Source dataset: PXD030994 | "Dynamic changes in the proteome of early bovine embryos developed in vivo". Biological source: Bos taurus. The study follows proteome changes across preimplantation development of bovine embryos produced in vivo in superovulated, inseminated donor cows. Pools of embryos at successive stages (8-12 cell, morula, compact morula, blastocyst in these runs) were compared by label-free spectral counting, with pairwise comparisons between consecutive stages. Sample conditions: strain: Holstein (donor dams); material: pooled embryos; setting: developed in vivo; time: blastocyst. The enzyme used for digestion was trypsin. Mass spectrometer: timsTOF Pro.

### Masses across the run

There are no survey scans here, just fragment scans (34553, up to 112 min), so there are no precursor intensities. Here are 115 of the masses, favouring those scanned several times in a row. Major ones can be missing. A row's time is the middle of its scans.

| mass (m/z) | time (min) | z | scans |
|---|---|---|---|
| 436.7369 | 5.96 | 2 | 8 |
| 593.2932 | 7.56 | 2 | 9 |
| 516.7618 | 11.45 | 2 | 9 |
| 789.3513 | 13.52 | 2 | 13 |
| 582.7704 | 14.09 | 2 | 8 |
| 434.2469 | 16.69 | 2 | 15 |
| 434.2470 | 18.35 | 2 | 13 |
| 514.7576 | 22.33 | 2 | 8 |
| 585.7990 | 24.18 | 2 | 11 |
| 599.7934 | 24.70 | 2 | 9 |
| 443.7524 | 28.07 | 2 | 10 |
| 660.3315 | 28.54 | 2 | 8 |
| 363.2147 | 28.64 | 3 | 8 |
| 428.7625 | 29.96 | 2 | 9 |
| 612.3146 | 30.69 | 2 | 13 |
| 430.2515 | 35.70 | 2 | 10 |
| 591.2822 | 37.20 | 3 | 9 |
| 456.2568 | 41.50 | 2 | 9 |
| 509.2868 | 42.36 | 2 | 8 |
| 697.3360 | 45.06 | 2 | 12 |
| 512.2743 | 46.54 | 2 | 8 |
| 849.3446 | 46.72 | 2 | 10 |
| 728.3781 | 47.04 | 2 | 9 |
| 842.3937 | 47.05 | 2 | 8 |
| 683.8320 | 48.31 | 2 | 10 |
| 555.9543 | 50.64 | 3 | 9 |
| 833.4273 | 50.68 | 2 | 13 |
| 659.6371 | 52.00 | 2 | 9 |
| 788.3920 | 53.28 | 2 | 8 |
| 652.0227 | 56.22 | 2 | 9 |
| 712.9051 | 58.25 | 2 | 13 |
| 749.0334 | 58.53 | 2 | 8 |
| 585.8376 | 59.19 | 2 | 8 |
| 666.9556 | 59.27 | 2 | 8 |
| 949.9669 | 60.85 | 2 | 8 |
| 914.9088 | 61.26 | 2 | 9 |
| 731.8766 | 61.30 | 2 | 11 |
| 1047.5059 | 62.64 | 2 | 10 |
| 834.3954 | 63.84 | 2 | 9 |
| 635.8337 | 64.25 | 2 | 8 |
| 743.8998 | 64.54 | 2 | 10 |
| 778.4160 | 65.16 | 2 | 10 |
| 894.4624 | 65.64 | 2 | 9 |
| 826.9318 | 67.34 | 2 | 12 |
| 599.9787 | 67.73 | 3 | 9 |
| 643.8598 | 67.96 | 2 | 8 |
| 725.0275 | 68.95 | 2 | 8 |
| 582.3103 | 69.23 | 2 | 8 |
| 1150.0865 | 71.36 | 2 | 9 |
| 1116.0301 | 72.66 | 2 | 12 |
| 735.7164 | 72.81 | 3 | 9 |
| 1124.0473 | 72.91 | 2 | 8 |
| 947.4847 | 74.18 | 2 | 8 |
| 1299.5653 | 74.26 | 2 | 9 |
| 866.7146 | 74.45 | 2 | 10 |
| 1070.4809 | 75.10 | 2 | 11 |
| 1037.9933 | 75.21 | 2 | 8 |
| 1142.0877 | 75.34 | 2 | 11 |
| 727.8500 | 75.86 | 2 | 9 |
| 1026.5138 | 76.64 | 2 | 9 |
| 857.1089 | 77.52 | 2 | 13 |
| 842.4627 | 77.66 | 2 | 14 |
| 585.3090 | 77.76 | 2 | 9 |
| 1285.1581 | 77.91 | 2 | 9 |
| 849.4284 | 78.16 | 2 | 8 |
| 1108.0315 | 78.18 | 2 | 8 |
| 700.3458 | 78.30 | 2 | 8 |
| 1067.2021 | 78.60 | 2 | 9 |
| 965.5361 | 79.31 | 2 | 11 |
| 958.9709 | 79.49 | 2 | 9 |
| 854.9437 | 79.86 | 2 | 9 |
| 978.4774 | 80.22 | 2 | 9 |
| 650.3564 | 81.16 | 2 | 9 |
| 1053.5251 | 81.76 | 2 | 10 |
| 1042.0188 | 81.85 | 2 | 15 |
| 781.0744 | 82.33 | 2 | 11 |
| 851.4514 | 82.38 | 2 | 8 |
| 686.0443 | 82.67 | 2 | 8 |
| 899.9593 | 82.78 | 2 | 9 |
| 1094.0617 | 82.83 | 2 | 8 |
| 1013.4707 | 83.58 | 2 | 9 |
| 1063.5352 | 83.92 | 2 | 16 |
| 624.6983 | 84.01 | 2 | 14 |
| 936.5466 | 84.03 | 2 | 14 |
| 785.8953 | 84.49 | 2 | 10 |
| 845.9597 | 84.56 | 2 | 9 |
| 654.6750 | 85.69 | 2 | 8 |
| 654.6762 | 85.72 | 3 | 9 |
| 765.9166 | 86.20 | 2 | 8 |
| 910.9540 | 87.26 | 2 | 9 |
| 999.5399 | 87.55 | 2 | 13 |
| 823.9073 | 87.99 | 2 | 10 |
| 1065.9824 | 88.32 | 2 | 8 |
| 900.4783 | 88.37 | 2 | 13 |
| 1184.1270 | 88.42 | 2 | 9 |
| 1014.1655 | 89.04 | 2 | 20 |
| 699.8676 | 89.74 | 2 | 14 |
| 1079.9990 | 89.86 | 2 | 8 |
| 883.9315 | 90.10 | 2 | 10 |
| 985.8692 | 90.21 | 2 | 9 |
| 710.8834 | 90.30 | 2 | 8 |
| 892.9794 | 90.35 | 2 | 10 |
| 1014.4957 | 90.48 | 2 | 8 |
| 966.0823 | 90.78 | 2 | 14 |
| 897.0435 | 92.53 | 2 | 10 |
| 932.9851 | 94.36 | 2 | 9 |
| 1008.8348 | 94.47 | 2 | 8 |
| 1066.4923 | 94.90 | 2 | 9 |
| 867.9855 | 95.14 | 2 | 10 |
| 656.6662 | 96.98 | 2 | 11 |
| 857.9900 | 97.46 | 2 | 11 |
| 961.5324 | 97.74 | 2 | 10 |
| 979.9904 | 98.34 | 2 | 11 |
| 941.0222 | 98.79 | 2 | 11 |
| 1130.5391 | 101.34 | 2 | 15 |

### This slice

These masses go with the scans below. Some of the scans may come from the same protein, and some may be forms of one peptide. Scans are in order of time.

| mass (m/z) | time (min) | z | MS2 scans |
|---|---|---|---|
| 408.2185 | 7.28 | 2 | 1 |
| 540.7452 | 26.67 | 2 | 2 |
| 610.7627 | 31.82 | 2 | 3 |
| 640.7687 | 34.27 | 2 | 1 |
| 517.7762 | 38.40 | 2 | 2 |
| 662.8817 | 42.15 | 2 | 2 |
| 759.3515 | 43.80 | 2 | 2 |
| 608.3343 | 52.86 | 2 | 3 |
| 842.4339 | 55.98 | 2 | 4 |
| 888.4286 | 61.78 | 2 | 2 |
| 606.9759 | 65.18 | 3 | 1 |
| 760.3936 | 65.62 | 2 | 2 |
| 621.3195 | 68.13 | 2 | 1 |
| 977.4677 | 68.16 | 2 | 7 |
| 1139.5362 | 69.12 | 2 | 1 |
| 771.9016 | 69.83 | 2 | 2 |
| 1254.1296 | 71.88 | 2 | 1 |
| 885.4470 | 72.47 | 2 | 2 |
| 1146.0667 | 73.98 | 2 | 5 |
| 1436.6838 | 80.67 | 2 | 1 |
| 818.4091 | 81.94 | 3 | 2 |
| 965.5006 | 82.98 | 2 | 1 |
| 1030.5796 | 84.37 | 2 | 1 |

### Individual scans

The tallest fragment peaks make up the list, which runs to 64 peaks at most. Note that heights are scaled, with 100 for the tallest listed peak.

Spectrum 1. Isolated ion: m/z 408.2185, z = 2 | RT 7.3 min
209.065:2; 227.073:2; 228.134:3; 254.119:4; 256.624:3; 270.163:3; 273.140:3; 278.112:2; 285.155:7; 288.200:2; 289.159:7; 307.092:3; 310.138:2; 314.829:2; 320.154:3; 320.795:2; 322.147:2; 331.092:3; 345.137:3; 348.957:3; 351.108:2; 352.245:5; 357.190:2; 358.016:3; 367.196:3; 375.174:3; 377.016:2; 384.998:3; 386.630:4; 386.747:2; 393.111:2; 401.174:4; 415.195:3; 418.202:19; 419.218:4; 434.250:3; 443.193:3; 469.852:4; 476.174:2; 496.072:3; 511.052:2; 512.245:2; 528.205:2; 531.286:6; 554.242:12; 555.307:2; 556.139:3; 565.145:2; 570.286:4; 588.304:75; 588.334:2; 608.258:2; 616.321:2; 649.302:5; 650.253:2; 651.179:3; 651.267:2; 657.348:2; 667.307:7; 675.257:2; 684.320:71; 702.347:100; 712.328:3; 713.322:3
Peptide call: INGLENR - 99%
Source protein: Filamin B (FLNB, E1BKX7)
Matched peaks: y2 289.159 | y3 418.202 | y4 531.286 | y5 588.304 | y6 702.347 | b2 228.134 | b3 285.155 | y3-NH3 401.174 | y5-H2O 570.286

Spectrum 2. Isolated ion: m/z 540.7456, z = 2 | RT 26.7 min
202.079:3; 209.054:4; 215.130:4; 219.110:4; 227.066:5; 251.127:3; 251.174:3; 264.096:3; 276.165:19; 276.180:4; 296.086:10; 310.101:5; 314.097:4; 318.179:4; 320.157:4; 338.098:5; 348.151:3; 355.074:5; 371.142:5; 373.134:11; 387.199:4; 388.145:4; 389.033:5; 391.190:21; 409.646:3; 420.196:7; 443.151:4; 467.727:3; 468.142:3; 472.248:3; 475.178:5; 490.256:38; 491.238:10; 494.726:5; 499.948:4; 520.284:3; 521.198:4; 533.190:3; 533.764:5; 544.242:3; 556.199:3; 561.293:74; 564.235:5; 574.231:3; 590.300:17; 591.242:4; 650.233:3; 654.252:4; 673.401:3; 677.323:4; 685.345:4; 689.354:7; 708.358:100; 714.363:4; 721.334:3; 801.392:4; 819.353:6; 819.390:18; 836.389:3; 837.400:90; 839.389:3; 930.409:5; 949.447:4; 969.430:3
Peptide call: DQEFAVDTR - 99%
Source protein: Filamin B (FLNB, E1BKX7)
Matched peaks: y2 276.165 | y3 391.190 | y4 490.256 | y5 561.293 | y6 708.358 | y7 837.400 | b3 373.134 | b5 591.242 | y4-H2O 472.248 | y7-H2O 819.390 | b2-NH3 227.066 | internal FA 219.110 | internal FAV 318.179 | internal EFA 348.151

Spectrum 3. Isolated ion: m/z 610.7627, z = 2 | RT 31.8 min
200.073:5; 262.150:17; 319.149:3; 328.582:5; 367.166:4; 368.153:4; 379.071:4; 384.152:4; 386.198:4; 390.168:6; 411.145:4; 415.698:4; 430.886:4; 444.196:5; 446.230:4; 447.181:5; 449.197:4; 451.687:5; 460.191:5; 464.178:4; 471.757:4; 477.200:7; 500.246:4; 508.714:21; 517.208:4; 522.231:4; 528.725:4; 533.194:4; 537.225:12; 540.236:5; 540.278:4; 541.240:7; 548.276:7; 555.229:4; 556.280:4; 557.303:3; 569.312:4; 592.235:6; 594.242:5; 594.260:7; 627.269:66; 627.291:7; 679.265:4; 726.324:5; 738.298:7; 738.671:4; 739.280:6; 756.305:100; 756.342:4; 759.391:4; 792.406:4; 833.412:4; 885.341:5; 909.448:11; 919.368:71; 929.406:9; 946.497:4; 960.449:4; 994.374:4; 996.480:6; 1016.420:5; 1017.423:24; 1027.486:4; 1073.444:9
Peptide call: FGPYESYDSR - 99%
Source protein: DBIRD complex subunit ZNF326 (ZNF326, F1MJM0)
Matched peaks: y2 262.150 | y4 540.236 | y5 627.269 | y6 756.305 | y7 919.368 | y7 2+ 460.191 | y8 1016.420 | y8 2+ 508.714 | y9 1073.444 | y9 2+ 537.225 | b5 594.260 | y4-H2O 522.231 | y6-H2O 738.298 | y6-NH3 739.280 | internal GPYE 447.181

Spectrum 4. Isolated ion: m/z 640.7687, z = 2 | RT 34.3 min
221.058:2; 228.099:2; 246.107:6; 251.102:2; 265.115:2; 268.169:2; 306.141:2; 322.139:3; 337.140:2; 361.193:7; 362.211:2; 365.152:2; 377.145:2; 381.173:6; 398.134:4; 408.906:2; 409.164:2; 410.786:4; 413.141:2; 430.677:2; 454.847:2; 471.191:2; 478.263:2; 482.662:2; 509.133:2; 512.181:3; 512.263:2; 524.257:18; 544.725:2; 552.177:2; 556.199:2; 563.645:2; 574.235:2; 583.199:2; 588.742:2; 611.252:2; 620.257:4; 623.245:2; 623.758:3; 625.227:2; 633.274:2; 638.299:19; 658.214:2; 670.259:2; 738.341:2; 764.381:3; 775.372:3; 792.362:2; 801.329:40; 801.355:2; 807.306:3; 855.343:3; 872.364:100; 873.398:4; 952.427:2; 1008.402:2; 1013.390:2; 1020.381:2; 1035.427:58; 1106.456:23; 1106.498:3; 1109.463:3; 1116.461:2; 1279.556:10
Peptide call: unknown

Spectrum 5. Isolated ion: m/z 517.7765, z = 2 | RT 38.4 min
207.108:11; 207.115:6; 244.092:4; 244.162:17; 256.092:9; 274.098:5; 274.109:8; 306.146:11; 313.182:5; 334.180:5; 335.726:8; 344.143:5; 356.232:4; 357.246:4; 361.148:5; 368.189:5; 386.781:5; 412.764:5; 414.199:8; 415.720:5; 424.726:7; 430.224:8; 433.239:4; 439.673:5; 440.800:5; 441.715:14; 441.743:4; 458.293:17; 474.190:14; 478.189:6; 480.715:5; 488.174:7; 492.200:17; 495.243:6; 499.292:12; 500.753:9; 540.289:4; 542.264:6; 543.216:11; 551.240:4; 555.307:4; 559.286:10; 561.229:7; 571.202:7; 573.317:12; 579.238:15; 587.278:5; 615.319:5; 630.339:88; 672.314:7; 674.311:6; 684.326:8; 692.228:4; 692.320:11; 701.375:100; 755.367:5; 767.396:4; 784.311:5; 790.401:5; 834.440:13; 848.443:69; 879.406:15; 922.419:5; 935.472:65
Peptide call: VSFAGDTIPK - 99%
Source protein: Filamin B (FLNB, E1BKX7)
Matched peaks: y2 244.162 | y3 357.246 | y4 458.293 | y5 573.317 | y6 630.339 | y7 701.375 | y8 848.443 | y8 2+ 424.726 | y9 935.472 | y5-H2O 555.307 | y8-H2O 2+ 415.720 | internal AGD 244.092 | internal GDT-H2O 256.092 | internal GDT 274.098

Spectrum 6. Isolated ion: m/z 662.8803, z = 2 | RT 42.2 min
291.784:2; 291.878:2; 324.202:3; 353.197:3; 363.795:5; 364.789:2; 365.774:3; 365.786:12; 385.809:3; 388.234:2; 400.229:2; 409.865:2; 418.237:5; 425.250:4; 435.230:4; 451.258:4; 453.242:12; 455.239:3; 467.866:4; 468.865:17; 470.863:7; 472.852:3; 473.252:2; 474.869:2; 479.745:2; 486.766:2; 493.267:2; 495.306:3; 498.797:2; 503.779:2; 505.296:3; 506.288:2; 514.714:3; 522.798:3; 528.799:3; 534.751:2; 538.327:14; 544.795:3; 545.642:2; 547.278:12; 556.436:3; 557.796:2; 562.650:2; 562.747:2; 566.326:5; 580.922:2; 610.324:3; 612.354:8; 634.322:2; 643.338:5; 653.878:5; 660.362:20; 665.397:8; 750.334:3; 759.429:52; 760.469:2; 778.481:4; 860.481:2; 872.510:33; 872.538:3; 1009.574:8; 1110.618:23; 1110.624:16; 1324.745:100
Peptide call: TLTHLVLEGSVR - 99%
Source protein: NACHT domain-containing protein (LOC100301263, G3N2C1)
Matched peaks: y4 418.237 | y5 547.278 | y6 660.362 | y7 759.429 | y8 872.510 | y9 1009.574 | y9 2+ 505.296 | y10 1110.624 | y11 2+ 612.354 | b4 453.242 | b5 566.326 | b6 665.397 | b7 778.481 | y4-H2O 400.229 | y6-NH3 643.338 | b4-H2O 435.230 | b7-H2O 760.469 | a4 425.250 | precursor-H2O 2+ 653.878 | precursor 1324.745

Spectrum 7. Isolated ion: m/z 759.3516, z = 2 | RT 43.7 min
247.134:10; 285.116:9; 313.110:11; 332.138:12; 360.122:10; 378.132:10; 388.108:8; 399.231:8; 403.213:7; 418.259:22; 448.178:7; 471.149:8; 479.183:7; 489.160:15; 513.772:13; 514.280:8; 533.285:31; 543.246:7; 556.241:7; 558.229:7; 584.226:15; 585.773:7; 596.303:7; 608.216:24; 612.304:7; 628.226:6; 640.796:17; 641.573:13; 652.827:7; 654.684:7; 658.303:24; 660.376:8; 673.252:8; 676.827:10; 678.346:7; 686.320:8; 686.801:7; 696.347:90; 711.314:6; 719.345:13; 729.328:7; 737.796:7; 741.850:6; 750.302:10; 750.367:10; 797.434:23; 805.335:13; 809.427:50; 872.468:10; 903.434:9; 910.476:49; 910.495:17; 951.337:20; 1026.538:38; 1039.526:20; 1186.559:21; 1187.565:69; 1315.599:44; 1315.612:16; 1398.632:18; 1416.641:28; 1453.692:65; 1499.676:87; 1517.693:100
Peptide call: TTEM(ox)ETIYDLGTK - 99%
Source protein: RuvB-like 2 (RUVBL2, Q2TBU9)
Matched peaks: y4 418.259 | y5 533.285 | y6 696.347 | y7 809.427 | y8 910.495 | y9 1039.526 | y10 1186.559 | y11 1315.612 | y11 2+ 658.303 | y12 1416.641 | b3 332.138 | b4 479.183 | b5 608.216 | y6-H2O 678.346 | y12-H2O 1398.632 | precursor 1517.693 | internal TEM(ox) 378.132

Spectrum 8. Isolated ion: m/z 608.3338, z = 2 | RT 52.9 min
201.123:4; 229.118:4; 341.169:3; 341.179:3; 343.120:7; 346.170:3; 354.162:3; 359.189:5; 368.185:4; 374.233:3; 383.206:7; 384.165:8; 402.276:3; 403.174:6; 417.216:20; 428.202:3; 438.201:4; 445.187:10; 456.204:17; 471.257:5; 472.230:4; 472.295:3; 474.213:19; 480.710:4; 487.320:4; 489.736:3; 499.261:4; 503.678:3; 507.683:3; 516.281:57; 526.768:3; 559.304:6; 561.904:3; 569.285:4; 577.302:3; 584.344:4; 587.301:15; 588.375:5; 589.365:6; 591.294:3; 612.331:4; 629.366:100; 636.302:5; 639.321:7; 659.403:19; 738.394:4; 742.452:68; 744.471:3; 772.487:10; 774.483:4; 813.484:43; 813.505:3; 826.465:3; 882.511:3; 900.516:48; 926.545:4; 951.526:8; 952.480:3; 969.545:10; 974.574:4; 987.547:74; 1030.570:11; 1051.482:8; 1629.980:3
Peptide call: DLSSALIVNQR - 99%
Source protein: NACHT domain-containing protein (A0A3Q1MRD1)
Matched peaks: y3 417.216 | y4 516.281 | y5 629.366 | y6 742.452 | y7 813.484 | y8 900.516 | y9 987.547 | b2 229.118 | b4 403.174 | b5 474.213 | b6 587.301 | y4-NH3 499.261 | y8-H2O 882.511 | y9-H2O 969.545 | b5-H2O 456.204 | b6-H2O 569.285 | a2 201.123 | a6 559.304 | internal LSSA 359.189

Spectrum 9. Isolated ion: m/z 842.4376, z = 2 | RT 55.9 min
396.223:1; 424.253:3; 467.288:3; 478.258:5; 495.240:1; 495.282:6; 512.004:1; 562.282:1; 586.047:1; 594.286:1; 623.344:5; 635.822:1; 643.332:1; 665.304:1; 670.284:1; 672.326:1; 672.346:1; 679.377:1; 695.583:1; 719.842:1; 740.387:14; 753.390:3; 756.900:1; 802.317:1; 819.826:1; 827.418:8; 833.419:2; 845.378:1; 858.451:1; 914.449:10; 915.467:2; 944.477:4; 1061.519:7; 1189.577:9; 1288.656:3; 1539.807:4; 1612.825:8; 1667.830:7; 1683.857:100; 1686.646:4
Peptide call: APLNVQFSSPGPGDAVK - 99%
Source protein: Filamin B (FLNB, E1BKX7)
Matched peaks: y7 643.332 | y8 740.387 | y9 827.418 | y10 914.449 | y11 1061.519 | y12 1189.577 | y13 1288.656 | y16 1612.825 | b4 396.223 | b5 495.282 | b6 623.344 | b9 944.477 | y13-H2O 2+ 635.822 | b5-NH3 478.258 | b7-NH3 753.390 | precursor-H2O 2+ 833.419 | precursor 1683.857 | internal PLNV 424.253

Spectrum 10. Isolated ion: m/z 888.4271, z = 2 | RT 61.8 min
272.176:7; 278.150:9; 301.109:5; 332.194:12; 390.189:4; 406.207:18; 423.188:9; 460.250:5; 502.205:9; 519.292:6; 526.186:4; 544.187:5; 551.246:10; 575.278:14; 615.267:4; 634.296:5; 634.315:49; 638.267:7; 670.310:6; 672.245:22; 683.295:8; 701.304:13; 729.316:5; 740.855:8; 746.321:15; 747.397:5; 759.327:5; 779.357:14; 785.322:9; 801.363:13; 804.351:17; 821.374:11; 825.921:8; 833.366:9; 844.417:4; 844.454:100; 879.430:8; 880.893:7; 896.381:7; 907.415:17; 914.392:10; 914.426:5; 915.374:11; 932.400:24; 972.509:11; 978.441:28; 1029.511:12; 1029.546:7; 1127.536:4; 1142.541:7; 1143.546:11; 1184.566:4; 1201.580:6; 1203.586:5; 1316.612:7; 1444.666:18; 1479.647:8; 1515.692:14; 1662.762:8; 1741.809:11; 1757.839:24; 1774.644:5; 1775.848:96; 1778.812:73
Peptide call: IFAQDGDGQPIDIQMK - 99%
Source protein: Filamin B (FLNB, E1BKX7)
Matched peaks: y2 278.150 | y3 406.207 | y4 519.292 | y5 634.315 | y6 747.397 | y7 844.454 | y8 972.509 | y9 1029.546 | y11 1201.580 | y12 1316.612 | y13 1444.666 | y14 1515.692 | y15 1662.762 | b3 332.194 | b4 460.250 | b5 575.278 | b8 804.351 | b9 932.400 | b11 1142.541 | y10-NH3 1127.536 | y11-NH3 1184.566 | b6-NH3 615.267 | b7-H2O 729.316 | b9-H2O 914.392 | b9-NH3 915.374 | precursor-H2O 2+ 879.430 | precursor 1775.848

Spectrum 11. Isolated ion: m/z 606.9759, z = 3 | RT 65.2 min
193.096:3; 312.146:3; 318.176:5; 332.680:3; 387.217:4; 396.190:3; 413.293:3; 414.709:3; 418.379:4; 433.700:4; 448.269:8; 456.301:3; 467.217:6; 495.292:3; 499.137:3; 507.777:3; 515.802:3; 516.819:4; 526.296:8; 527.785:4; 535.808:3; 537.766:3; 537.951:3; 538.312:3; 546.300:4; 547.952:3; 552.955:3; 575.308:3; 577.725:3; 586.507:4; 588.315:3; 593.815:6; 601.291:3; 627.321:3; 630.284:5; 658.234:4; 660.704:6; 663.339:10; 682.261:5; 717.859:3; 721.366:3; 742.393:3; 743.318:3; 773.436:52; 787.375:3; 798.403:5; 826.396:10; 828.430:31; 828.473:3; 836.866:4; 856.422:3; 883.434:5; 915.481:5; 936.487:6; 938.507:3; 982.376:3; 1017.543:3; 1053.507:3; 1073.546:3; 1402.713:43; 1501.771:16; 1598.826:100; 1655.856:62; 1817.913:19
Peptide call: YGPVSELHYPIDSLTK - 99%
Source protein: RNA binding motif protein 19 (RBM19, A0AAA9TXU2)
Matched peaks: y4 448.269 | y7 773.436 | y7 2+ 387.217 | y8 936.487 | y9 1073.546 | y10 2+ 593.815 | y12 1402.713 | y13 1501.771 | y14 1598.826 | y15 1655.856 | y15 2+ 828.430 | b8 883.434 | y13-H2O 2+ 742.393 | a2 193.096 | precursor-NH3 3+ 601.291 | internal SELH 467.217 | internal PVSELH 663.339

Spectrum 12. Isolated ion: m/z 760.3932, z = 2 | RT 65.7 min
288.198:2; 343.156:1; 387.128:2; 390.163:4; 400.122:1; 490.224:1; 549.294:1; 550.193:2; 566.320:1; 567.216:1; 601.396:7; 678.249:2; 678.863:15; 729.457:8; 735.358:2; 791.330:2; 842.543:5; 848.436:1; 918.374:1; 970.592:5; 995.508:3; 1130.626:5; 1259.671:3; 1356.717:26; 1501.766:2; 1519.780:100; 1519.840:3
Peptide call: YPEC(cam)QLQTLVLR - 99%
Source protein: NACHT domain-containing protein (LOC100301263, G3N2C1)
Matched peaks: y2 288.198 | y5 601.396 | y6 729.457 | y7 842.543 | y8 970.592 | y9 1130.626 | y10 1259.671 | y11 1356.717 | y11 2+ 678.863 | b3 390.163 | b4 550.193 | b5 678.249 | b6 791.330 | precursor 1519.780 | internal PEC(cam) 387.128

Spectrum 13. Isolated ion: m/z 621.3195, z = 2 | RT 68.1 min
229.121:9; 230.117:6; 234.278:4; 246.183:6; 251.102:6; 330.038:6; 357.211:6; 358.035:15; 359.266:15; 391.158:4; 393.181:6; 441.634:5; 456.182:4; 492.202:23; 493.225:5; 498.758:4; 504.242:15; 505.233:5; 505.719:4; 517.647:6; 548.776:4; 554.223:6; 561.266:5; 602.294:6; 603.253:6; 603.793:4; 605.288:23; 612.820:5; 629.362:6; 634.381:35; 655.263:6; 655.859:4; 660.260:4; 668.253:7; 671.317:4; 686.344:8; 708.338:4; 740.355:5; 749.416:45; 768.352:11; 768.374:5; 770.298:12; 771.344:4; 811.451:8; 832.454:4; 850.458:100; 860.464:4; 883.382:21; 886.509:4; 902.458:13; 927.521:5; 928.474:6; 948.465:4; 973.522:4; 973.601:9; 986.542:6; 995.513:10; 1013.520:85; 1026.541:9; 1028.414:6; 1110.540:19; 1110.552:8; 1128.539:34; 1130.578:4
Peptide call: LDYTDFQIVK - 99%
Source protein: Acylphosphatase-1 (ACYP1, P41500)
Matched peaks: y2 246.183 | y3 359.266 | y5 634.381 | y6 749.416 | y7 850.458 | y8 1013.520 | y9 1128.539 | b2 229.121 | b4 493.225 | b7 883.382 | y7-H2O 832.454 | y8-H2O 995.513 | y8-NH3 2+ 498.758 | y9-H2O 1110.552 | precursor-NH3 2+ 612.820 | internal DFQ 391.158 | internal TDFQ 492.202 | internal DFQI 504.242

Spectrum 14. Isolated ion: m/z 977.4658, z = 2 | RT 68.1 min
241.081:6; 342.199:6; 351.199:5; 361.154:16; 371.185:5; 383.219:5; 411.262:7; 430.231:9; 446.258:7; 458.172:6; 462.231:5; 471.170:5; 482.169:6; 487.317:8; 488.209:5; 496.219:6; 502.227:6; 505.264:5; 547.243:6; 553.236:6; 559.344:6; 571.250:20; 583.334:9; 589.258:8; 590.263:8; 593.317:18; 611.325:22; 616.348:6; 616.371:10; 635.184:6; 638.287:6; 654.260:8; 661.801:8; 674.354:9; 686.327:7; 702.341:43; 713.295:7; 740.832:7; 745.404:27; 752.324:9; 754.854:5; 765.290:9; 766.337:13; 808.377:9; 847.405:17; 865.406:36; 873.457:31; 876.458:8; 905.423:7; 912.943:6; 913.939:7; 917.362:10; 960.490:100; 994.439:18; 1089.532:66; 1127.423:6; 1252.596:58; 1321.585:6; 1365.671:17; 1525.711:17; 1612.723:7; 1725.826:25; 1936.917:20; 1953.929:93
Peptide call: EVLSC(cam)LYESQEEQLVK - 99%
Source protein: NACHT domain-containing protein (LOC100301263, G3N2C1)
Matched peaks: y4 487.317 | y5 616.371 | y6 745.404 | y7 873.457 | y8 960.490 | y9 1089.532 | y10 1252.596 | y11 1365.671 | y12 1525.711 | y13 1612.723 | y14 1725.826 | y15 2+ 912.943 | b3 342.199 | b5 589.258 | b6 702.341 | b7 865.406 | b8 994.439 | y12-NH3 2+ 754.854 | b5-H2O 571.250 | b7-H2O 847.405 | precursor 1953.929

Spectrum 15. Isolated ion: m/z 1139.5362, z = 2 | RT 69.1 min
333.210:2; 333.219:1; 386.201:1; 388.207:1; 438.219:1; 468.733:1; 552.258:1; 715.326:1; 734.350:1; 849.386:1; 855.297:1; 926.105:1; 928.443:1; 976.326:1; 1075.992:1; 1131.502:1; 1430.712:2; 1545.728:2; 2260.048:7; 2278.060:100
Peptide call: AGGTVFEADGGDQEAINEAISVK - 60%
Source protein: protein acetyllysine N-acetyltransferase (SIRT1, F1MQB8), if the peptide is right
Matched peaks: y3 333.210 | y14 1430.712 | y15 1545.728 | b5 386.201

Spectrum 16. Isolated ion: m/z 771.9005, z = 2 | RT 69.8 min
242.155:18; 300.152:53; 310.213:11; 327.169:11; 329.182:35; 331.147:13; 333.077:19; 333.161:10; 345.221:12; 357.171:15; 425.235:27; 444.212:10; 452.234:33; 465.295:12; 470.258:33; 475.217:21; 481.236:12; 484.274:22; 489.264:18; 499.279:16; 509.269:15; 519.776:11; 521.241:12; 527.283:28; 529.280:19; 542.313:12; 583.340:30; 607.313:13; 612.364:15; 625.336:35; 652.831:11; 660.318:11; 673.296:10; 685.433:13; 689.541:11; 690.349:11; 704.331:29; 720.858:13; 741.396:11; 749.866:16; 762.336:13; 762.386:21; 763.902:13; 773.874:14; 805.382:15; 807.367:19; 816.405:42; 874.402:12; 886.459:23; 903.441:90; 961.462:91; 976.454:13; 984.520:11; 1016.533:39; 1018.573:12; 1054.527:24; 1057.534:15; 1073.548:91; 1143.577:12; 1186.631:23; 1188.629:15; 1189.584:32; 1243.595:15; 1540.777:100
Peptide call: LDGALGLSLEVGENR - 90%
Source protein: PIH1 domain-containing protein 1 (PIH1D1, Q0VCI6)
Matched peaks: y4 475.217 | y7 816.405 | y8 903.441 | y8 2+ 452.234 | y9 1016.533 | y10 1073.548 | y11 1186.631 | b4 357.171 | b5 470.258 | b6 527.283 | b6-H2O 509.269 | a6 499.279

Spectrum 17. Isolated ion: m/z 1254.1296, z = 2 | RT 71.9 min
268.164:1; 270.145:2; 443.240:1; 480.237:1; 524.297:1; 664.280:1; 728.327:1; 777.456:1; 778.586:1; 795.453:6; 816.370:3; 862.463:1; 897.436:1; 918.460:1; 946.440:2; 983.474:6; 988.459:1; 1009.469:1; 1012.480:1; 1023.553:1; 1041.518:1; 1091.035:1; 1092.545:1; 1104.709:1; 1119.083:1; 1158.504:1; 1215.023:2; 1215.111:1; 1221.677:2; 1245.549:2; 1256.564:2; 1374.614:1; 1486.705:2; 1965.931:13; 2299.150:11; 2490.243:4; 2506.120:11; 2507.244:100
Peptide call: LDVTLGPVPEISGPQSTSQNQDPK - 60%
Source protein: EBNA1 binding protein 2 (EBNA1BP2, F1MUZ0), if the peptide is right
Matched peaks: y7 816.370 | y14 1486.705 | y19 1965.931 | y19 2+ 983.474 | b8 795.453 | b12 1221.677 | y17-H2O 2+ 897.436 | y18-NH3 2+ 946.440 | b5-H2O 524.297 | b8-H2O 777.456 | precursor 2507.244

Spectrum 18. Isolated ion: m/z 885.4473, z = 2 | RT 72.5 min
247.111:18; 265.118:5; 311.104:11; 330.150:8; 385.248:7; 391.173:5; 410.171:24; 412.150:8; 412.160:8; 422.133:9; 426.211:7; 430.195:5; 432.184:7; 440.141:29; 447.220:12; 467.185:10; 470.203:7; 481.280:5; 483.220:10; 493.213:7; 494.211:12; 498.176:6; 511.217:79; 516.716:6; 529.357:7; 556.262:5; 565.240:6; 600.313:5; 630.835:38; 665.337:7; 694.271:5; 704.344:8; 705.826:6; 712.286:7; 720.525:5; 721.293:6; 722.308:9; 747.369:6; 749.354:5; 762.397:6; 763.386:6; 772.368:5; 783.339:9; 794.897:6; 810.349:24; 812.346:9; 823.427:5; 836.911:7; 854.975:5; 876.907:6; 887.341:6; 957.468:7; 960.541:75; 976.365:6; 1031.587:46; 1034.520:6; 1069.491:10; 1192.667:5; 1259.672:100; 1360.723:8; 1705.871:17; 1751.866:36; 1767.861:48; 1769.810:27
Peptide call: VM(ox)YTPMAPGNYLIGVK - 90%
Source protein: Filamin B (FLNB, E1BKX7)
Matched peaks: y9 960.541 | y10 1031.587 | y12 1259.672 | y13 1360.723 | y14 2+ 762.397 | b2 247.111 | b3 410.171 | b4 511.217 | b7 810.349 | b4-CH4SO 447.220 | b4-H2O 493.213 | b6-H2O 721.293 | internal YT 265.118 | internal M(ox)Y 311.104 | internal M(ox)YT 412.150 | internal PGNY 432.184

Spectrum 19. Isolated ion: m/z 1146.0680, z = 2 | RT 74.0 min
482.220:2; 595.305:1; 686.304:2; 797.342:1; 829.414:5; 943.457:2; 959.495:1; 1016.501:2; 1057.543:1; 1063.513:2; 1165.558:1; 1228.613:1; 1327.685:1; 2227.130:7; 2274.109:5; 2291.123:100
Peptide call: LM(ox)NESLM(ox)LVTALNPHIGYDK - 90%
Source protein: Fumarate hydratase, mitochondrial (FH, Q148D3)
Matched peaks: y4 482.220 | y5 595.305 | y7 829.414 | y8 943.457 | y11 1228.613 | y12 1327.685 | b9 1063.513 | precursor 2291.123

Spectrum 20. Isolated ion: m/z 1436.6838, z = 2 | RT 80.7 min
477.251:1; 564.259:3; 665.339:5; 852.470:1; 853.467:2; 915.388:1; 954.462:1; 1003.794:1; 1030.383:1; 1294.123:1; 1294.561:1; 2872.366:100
Peptide call: VGEPGLLSVDC(cam)SEAGPGTLGLEAVSDSGAK - 60%
Source protein: Filamin B (FLNB, E1BKX7), if the peptide is right
Matched peaks: y6 564.259 | y27 2+ 1294.123 | b9 852.470

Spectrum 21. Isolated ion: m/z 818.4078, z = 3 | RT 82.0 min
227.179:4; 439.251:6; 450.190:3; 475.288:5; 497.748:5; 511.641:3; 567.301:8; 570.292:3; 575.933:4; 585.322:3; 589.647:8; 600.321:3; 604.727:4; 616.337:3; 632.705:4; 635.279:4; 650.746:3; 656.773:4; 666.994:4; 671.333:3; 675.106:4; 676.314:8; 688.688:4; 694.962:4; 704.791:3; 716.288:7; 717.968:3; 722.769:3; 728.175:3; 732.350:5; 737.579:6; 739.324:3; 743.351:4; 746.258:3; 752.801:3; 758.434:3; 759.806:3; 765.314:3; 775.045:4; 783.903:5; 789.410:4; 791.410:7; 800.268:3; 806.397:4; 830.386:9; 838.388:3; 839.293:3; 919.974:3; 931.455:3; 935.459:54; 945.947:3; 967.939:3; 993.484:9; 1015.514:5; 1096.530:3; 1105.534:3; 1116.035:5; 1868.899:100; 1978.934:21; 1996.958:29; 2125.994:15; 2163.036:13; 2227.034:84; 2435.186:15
Peptide call: LLTEQPLFIEM(ox)EGFLEEDRK - 90%
Source protein: NACHT domain-containing protein (LOC100301263, G3N2C1)
Matched peaks: y5 676.314 | y6 789.410 | y8 993.484 | y10 2+ 635.279 | y15 1868.899 | y16 1996.958 | y17 2125.994 | y18 2227.034 | b2 227.179 | b5 585.322 | y9-NH3 1105.534 | y16-H2O 1978.934 | y18-CH4SO 2163.036 | b4-H2O 439.251 | b5-H2O 567.301

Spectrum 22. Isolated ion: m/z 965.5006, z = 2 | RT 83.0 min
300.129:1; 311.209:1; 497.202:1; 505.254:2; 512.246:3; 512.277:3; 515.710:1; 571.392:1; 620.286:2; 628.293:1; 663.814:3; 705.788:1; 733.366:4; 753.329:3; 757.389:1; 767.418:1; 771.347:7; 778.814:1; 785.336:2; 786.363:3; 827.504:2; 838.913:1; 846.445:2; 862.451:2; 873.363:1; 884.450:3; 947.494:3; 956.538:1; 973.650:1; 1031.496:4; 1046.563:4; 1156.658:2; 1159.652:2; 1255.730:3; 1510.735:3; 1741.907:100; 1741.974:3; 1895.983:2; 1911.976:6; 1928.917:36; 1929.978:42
Peptide call: TSPPDSSVIVTLLDQETK - 90%
Source protein: protein acetyllysine N-acetyltransferase (SIRT1, F1MQB8)
Matched peaks: y4 505.254 | y5 620.286 | y6 733.366 | y7 846.445 | y8 947.494 | y9 1046.563 | y10 1159.652 | y16 1741.907 | b8 771.347 | y16-H2O 2+ 862.451 | b8-H2O 753.329 | precursor 1929.978

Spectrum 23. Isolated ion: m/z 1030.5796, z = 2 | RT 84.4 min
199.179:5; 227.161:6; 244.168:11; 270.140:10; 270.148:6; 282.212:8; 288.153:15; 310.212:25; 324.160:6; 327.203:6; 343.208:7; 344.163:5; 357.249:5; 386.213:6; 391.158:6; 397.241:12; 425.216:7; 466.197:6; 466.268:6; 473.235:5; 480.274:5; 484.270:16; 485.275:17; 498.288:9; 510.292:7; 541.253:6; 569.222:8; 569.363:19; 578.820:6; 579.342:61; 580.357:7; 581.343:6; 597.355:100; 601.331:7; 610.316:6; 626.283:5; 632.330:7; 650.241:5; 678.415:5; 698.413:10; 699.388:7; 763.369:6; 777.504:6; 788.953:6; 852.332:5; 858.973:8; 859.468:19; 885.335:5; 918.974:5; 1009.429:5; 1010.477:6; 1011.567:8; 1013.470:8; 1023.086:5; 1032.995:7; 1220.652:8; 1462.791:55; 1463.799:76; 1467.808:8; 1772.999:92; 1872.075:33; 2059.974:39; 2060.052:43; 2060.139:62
Peptide call: STVPVIPSGPVVVEVENLPK - 90%
Source protein: Band 4.1-like protein 5 (EPB41L5, Q58CU2)
Matched peaks: y2 244.168 | y3 357.249 | y6 699.388 | y14 1463.799 | y15 2+ 788.953 | y17 1772.999 | y18 1872.075 | b3 288.153 | b5 484.270 | b6 597.355 | b3-H2O 270.148 | b5-H2O 466.268 | b6-H2O 579.342 | a6 569.363 | precursor 2060.139 | internal PVI 310.212 | internal TVPV 397.241

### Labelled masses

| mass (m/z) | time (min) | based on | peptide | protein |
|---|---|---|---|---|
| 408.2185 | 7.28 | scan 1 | INGLENR | FLNB |
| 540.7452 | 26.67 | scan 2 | DQEFAVDTR | FLNB |
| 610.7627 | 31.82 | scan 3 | FGPYESYDSR | ZNF326 |
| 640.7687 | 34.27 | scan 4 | unknown | - |
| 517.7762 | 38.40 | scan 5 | VSFAGDTIPK | FLNB |
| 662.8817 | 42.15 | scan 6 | TLTHLVLEGSVR | NACHT domain-containing protein (G3N2C1) |
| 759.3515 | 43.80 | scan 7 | TTEM(ox)ETIYDLGTK | RUVBL2 |
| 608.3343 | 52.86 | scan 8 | DLSSALIVNQR | NACHT domain-containing protein (A0A3Q1MRD1) |
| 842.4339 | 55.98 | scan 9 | APLNVQFSSPGPGDAVK | FLNB |
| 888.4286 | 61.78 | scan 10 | IFAQDGDGQPIDIQMK | FLNB |
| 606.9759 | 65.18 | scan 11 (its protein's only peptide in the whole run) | YGPVSELHYPIDSLTK | RBM19 (rests on one peptide) |
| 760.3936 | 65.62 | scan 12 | YPEC(cam)QLQTLVLR | NACHT domain-containing protein (G3N2C1) |
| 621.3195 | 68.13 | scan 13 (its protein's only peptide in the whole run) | LDYTDFQIVK | ACYP1 (rests on one peptide) |
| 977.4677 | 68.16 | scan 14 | EVLSC(cam)LYESQEEQLVK | NACHT domain-containing protein (G3N2C1) |
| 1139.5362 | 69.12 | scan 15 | AGGTVFEADGGDQEAINEAISVK (uncertain) | SIRT1, if the peptide is right |
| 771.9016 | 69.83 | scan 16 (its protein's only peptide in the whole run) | LDGALGLSLEVGENR | PIH1D1 (rests on one peptide) |
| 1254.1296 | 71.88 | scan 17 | LDVTLGPVPEISGPQSTSQNQDPK (uncertain) | EBNA1BP2, if the peptide is right |
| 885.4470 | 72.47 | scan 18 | VM(ox)YTPMAPGNYLIGVK | FLNB |
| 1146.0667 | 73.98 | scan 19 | LM(ox)NESLM(ox)LVTALNPHIGYDK | Fumarate hydratase, mitochondrial (Q148D3) |
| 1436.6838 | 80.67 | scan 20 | VGEPGLLSVDC(cam)SEAGPGTLGLEAVSDSGAK (uncertain) | FLNB, if the peptide is right |
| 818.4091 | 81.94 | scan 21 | LLTEQPLFIEM(ox)EGFLEEDRK | NACHT domain-containing protein (G3N2C1) |
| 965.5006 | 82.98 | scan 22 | TSPPDSSVIVTLLDQETK | SIRT1 |
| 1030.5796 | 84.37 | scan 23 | STVPVIPSGPVVVEVENLPK | EPB41L5 |

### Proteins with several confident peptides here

- Scans 1, 2, 5, 9, 10 and 18: 6 peptides of Filamin B (FLNB, E1BKX7). These scans cover residues 430-439, 682-697, 878-894, 949-955, 961-969 and 2471-2486 of its 2633 residues. Scan 20 may belong here too.
- Scans 6, 12, 14 and 21: 4 peptides of NACHT domain-containing protein (LOC100301263, G3N2C1). These scans cover residues 212-231, 479-494, 632-643 and 772-783 of its 937 residues.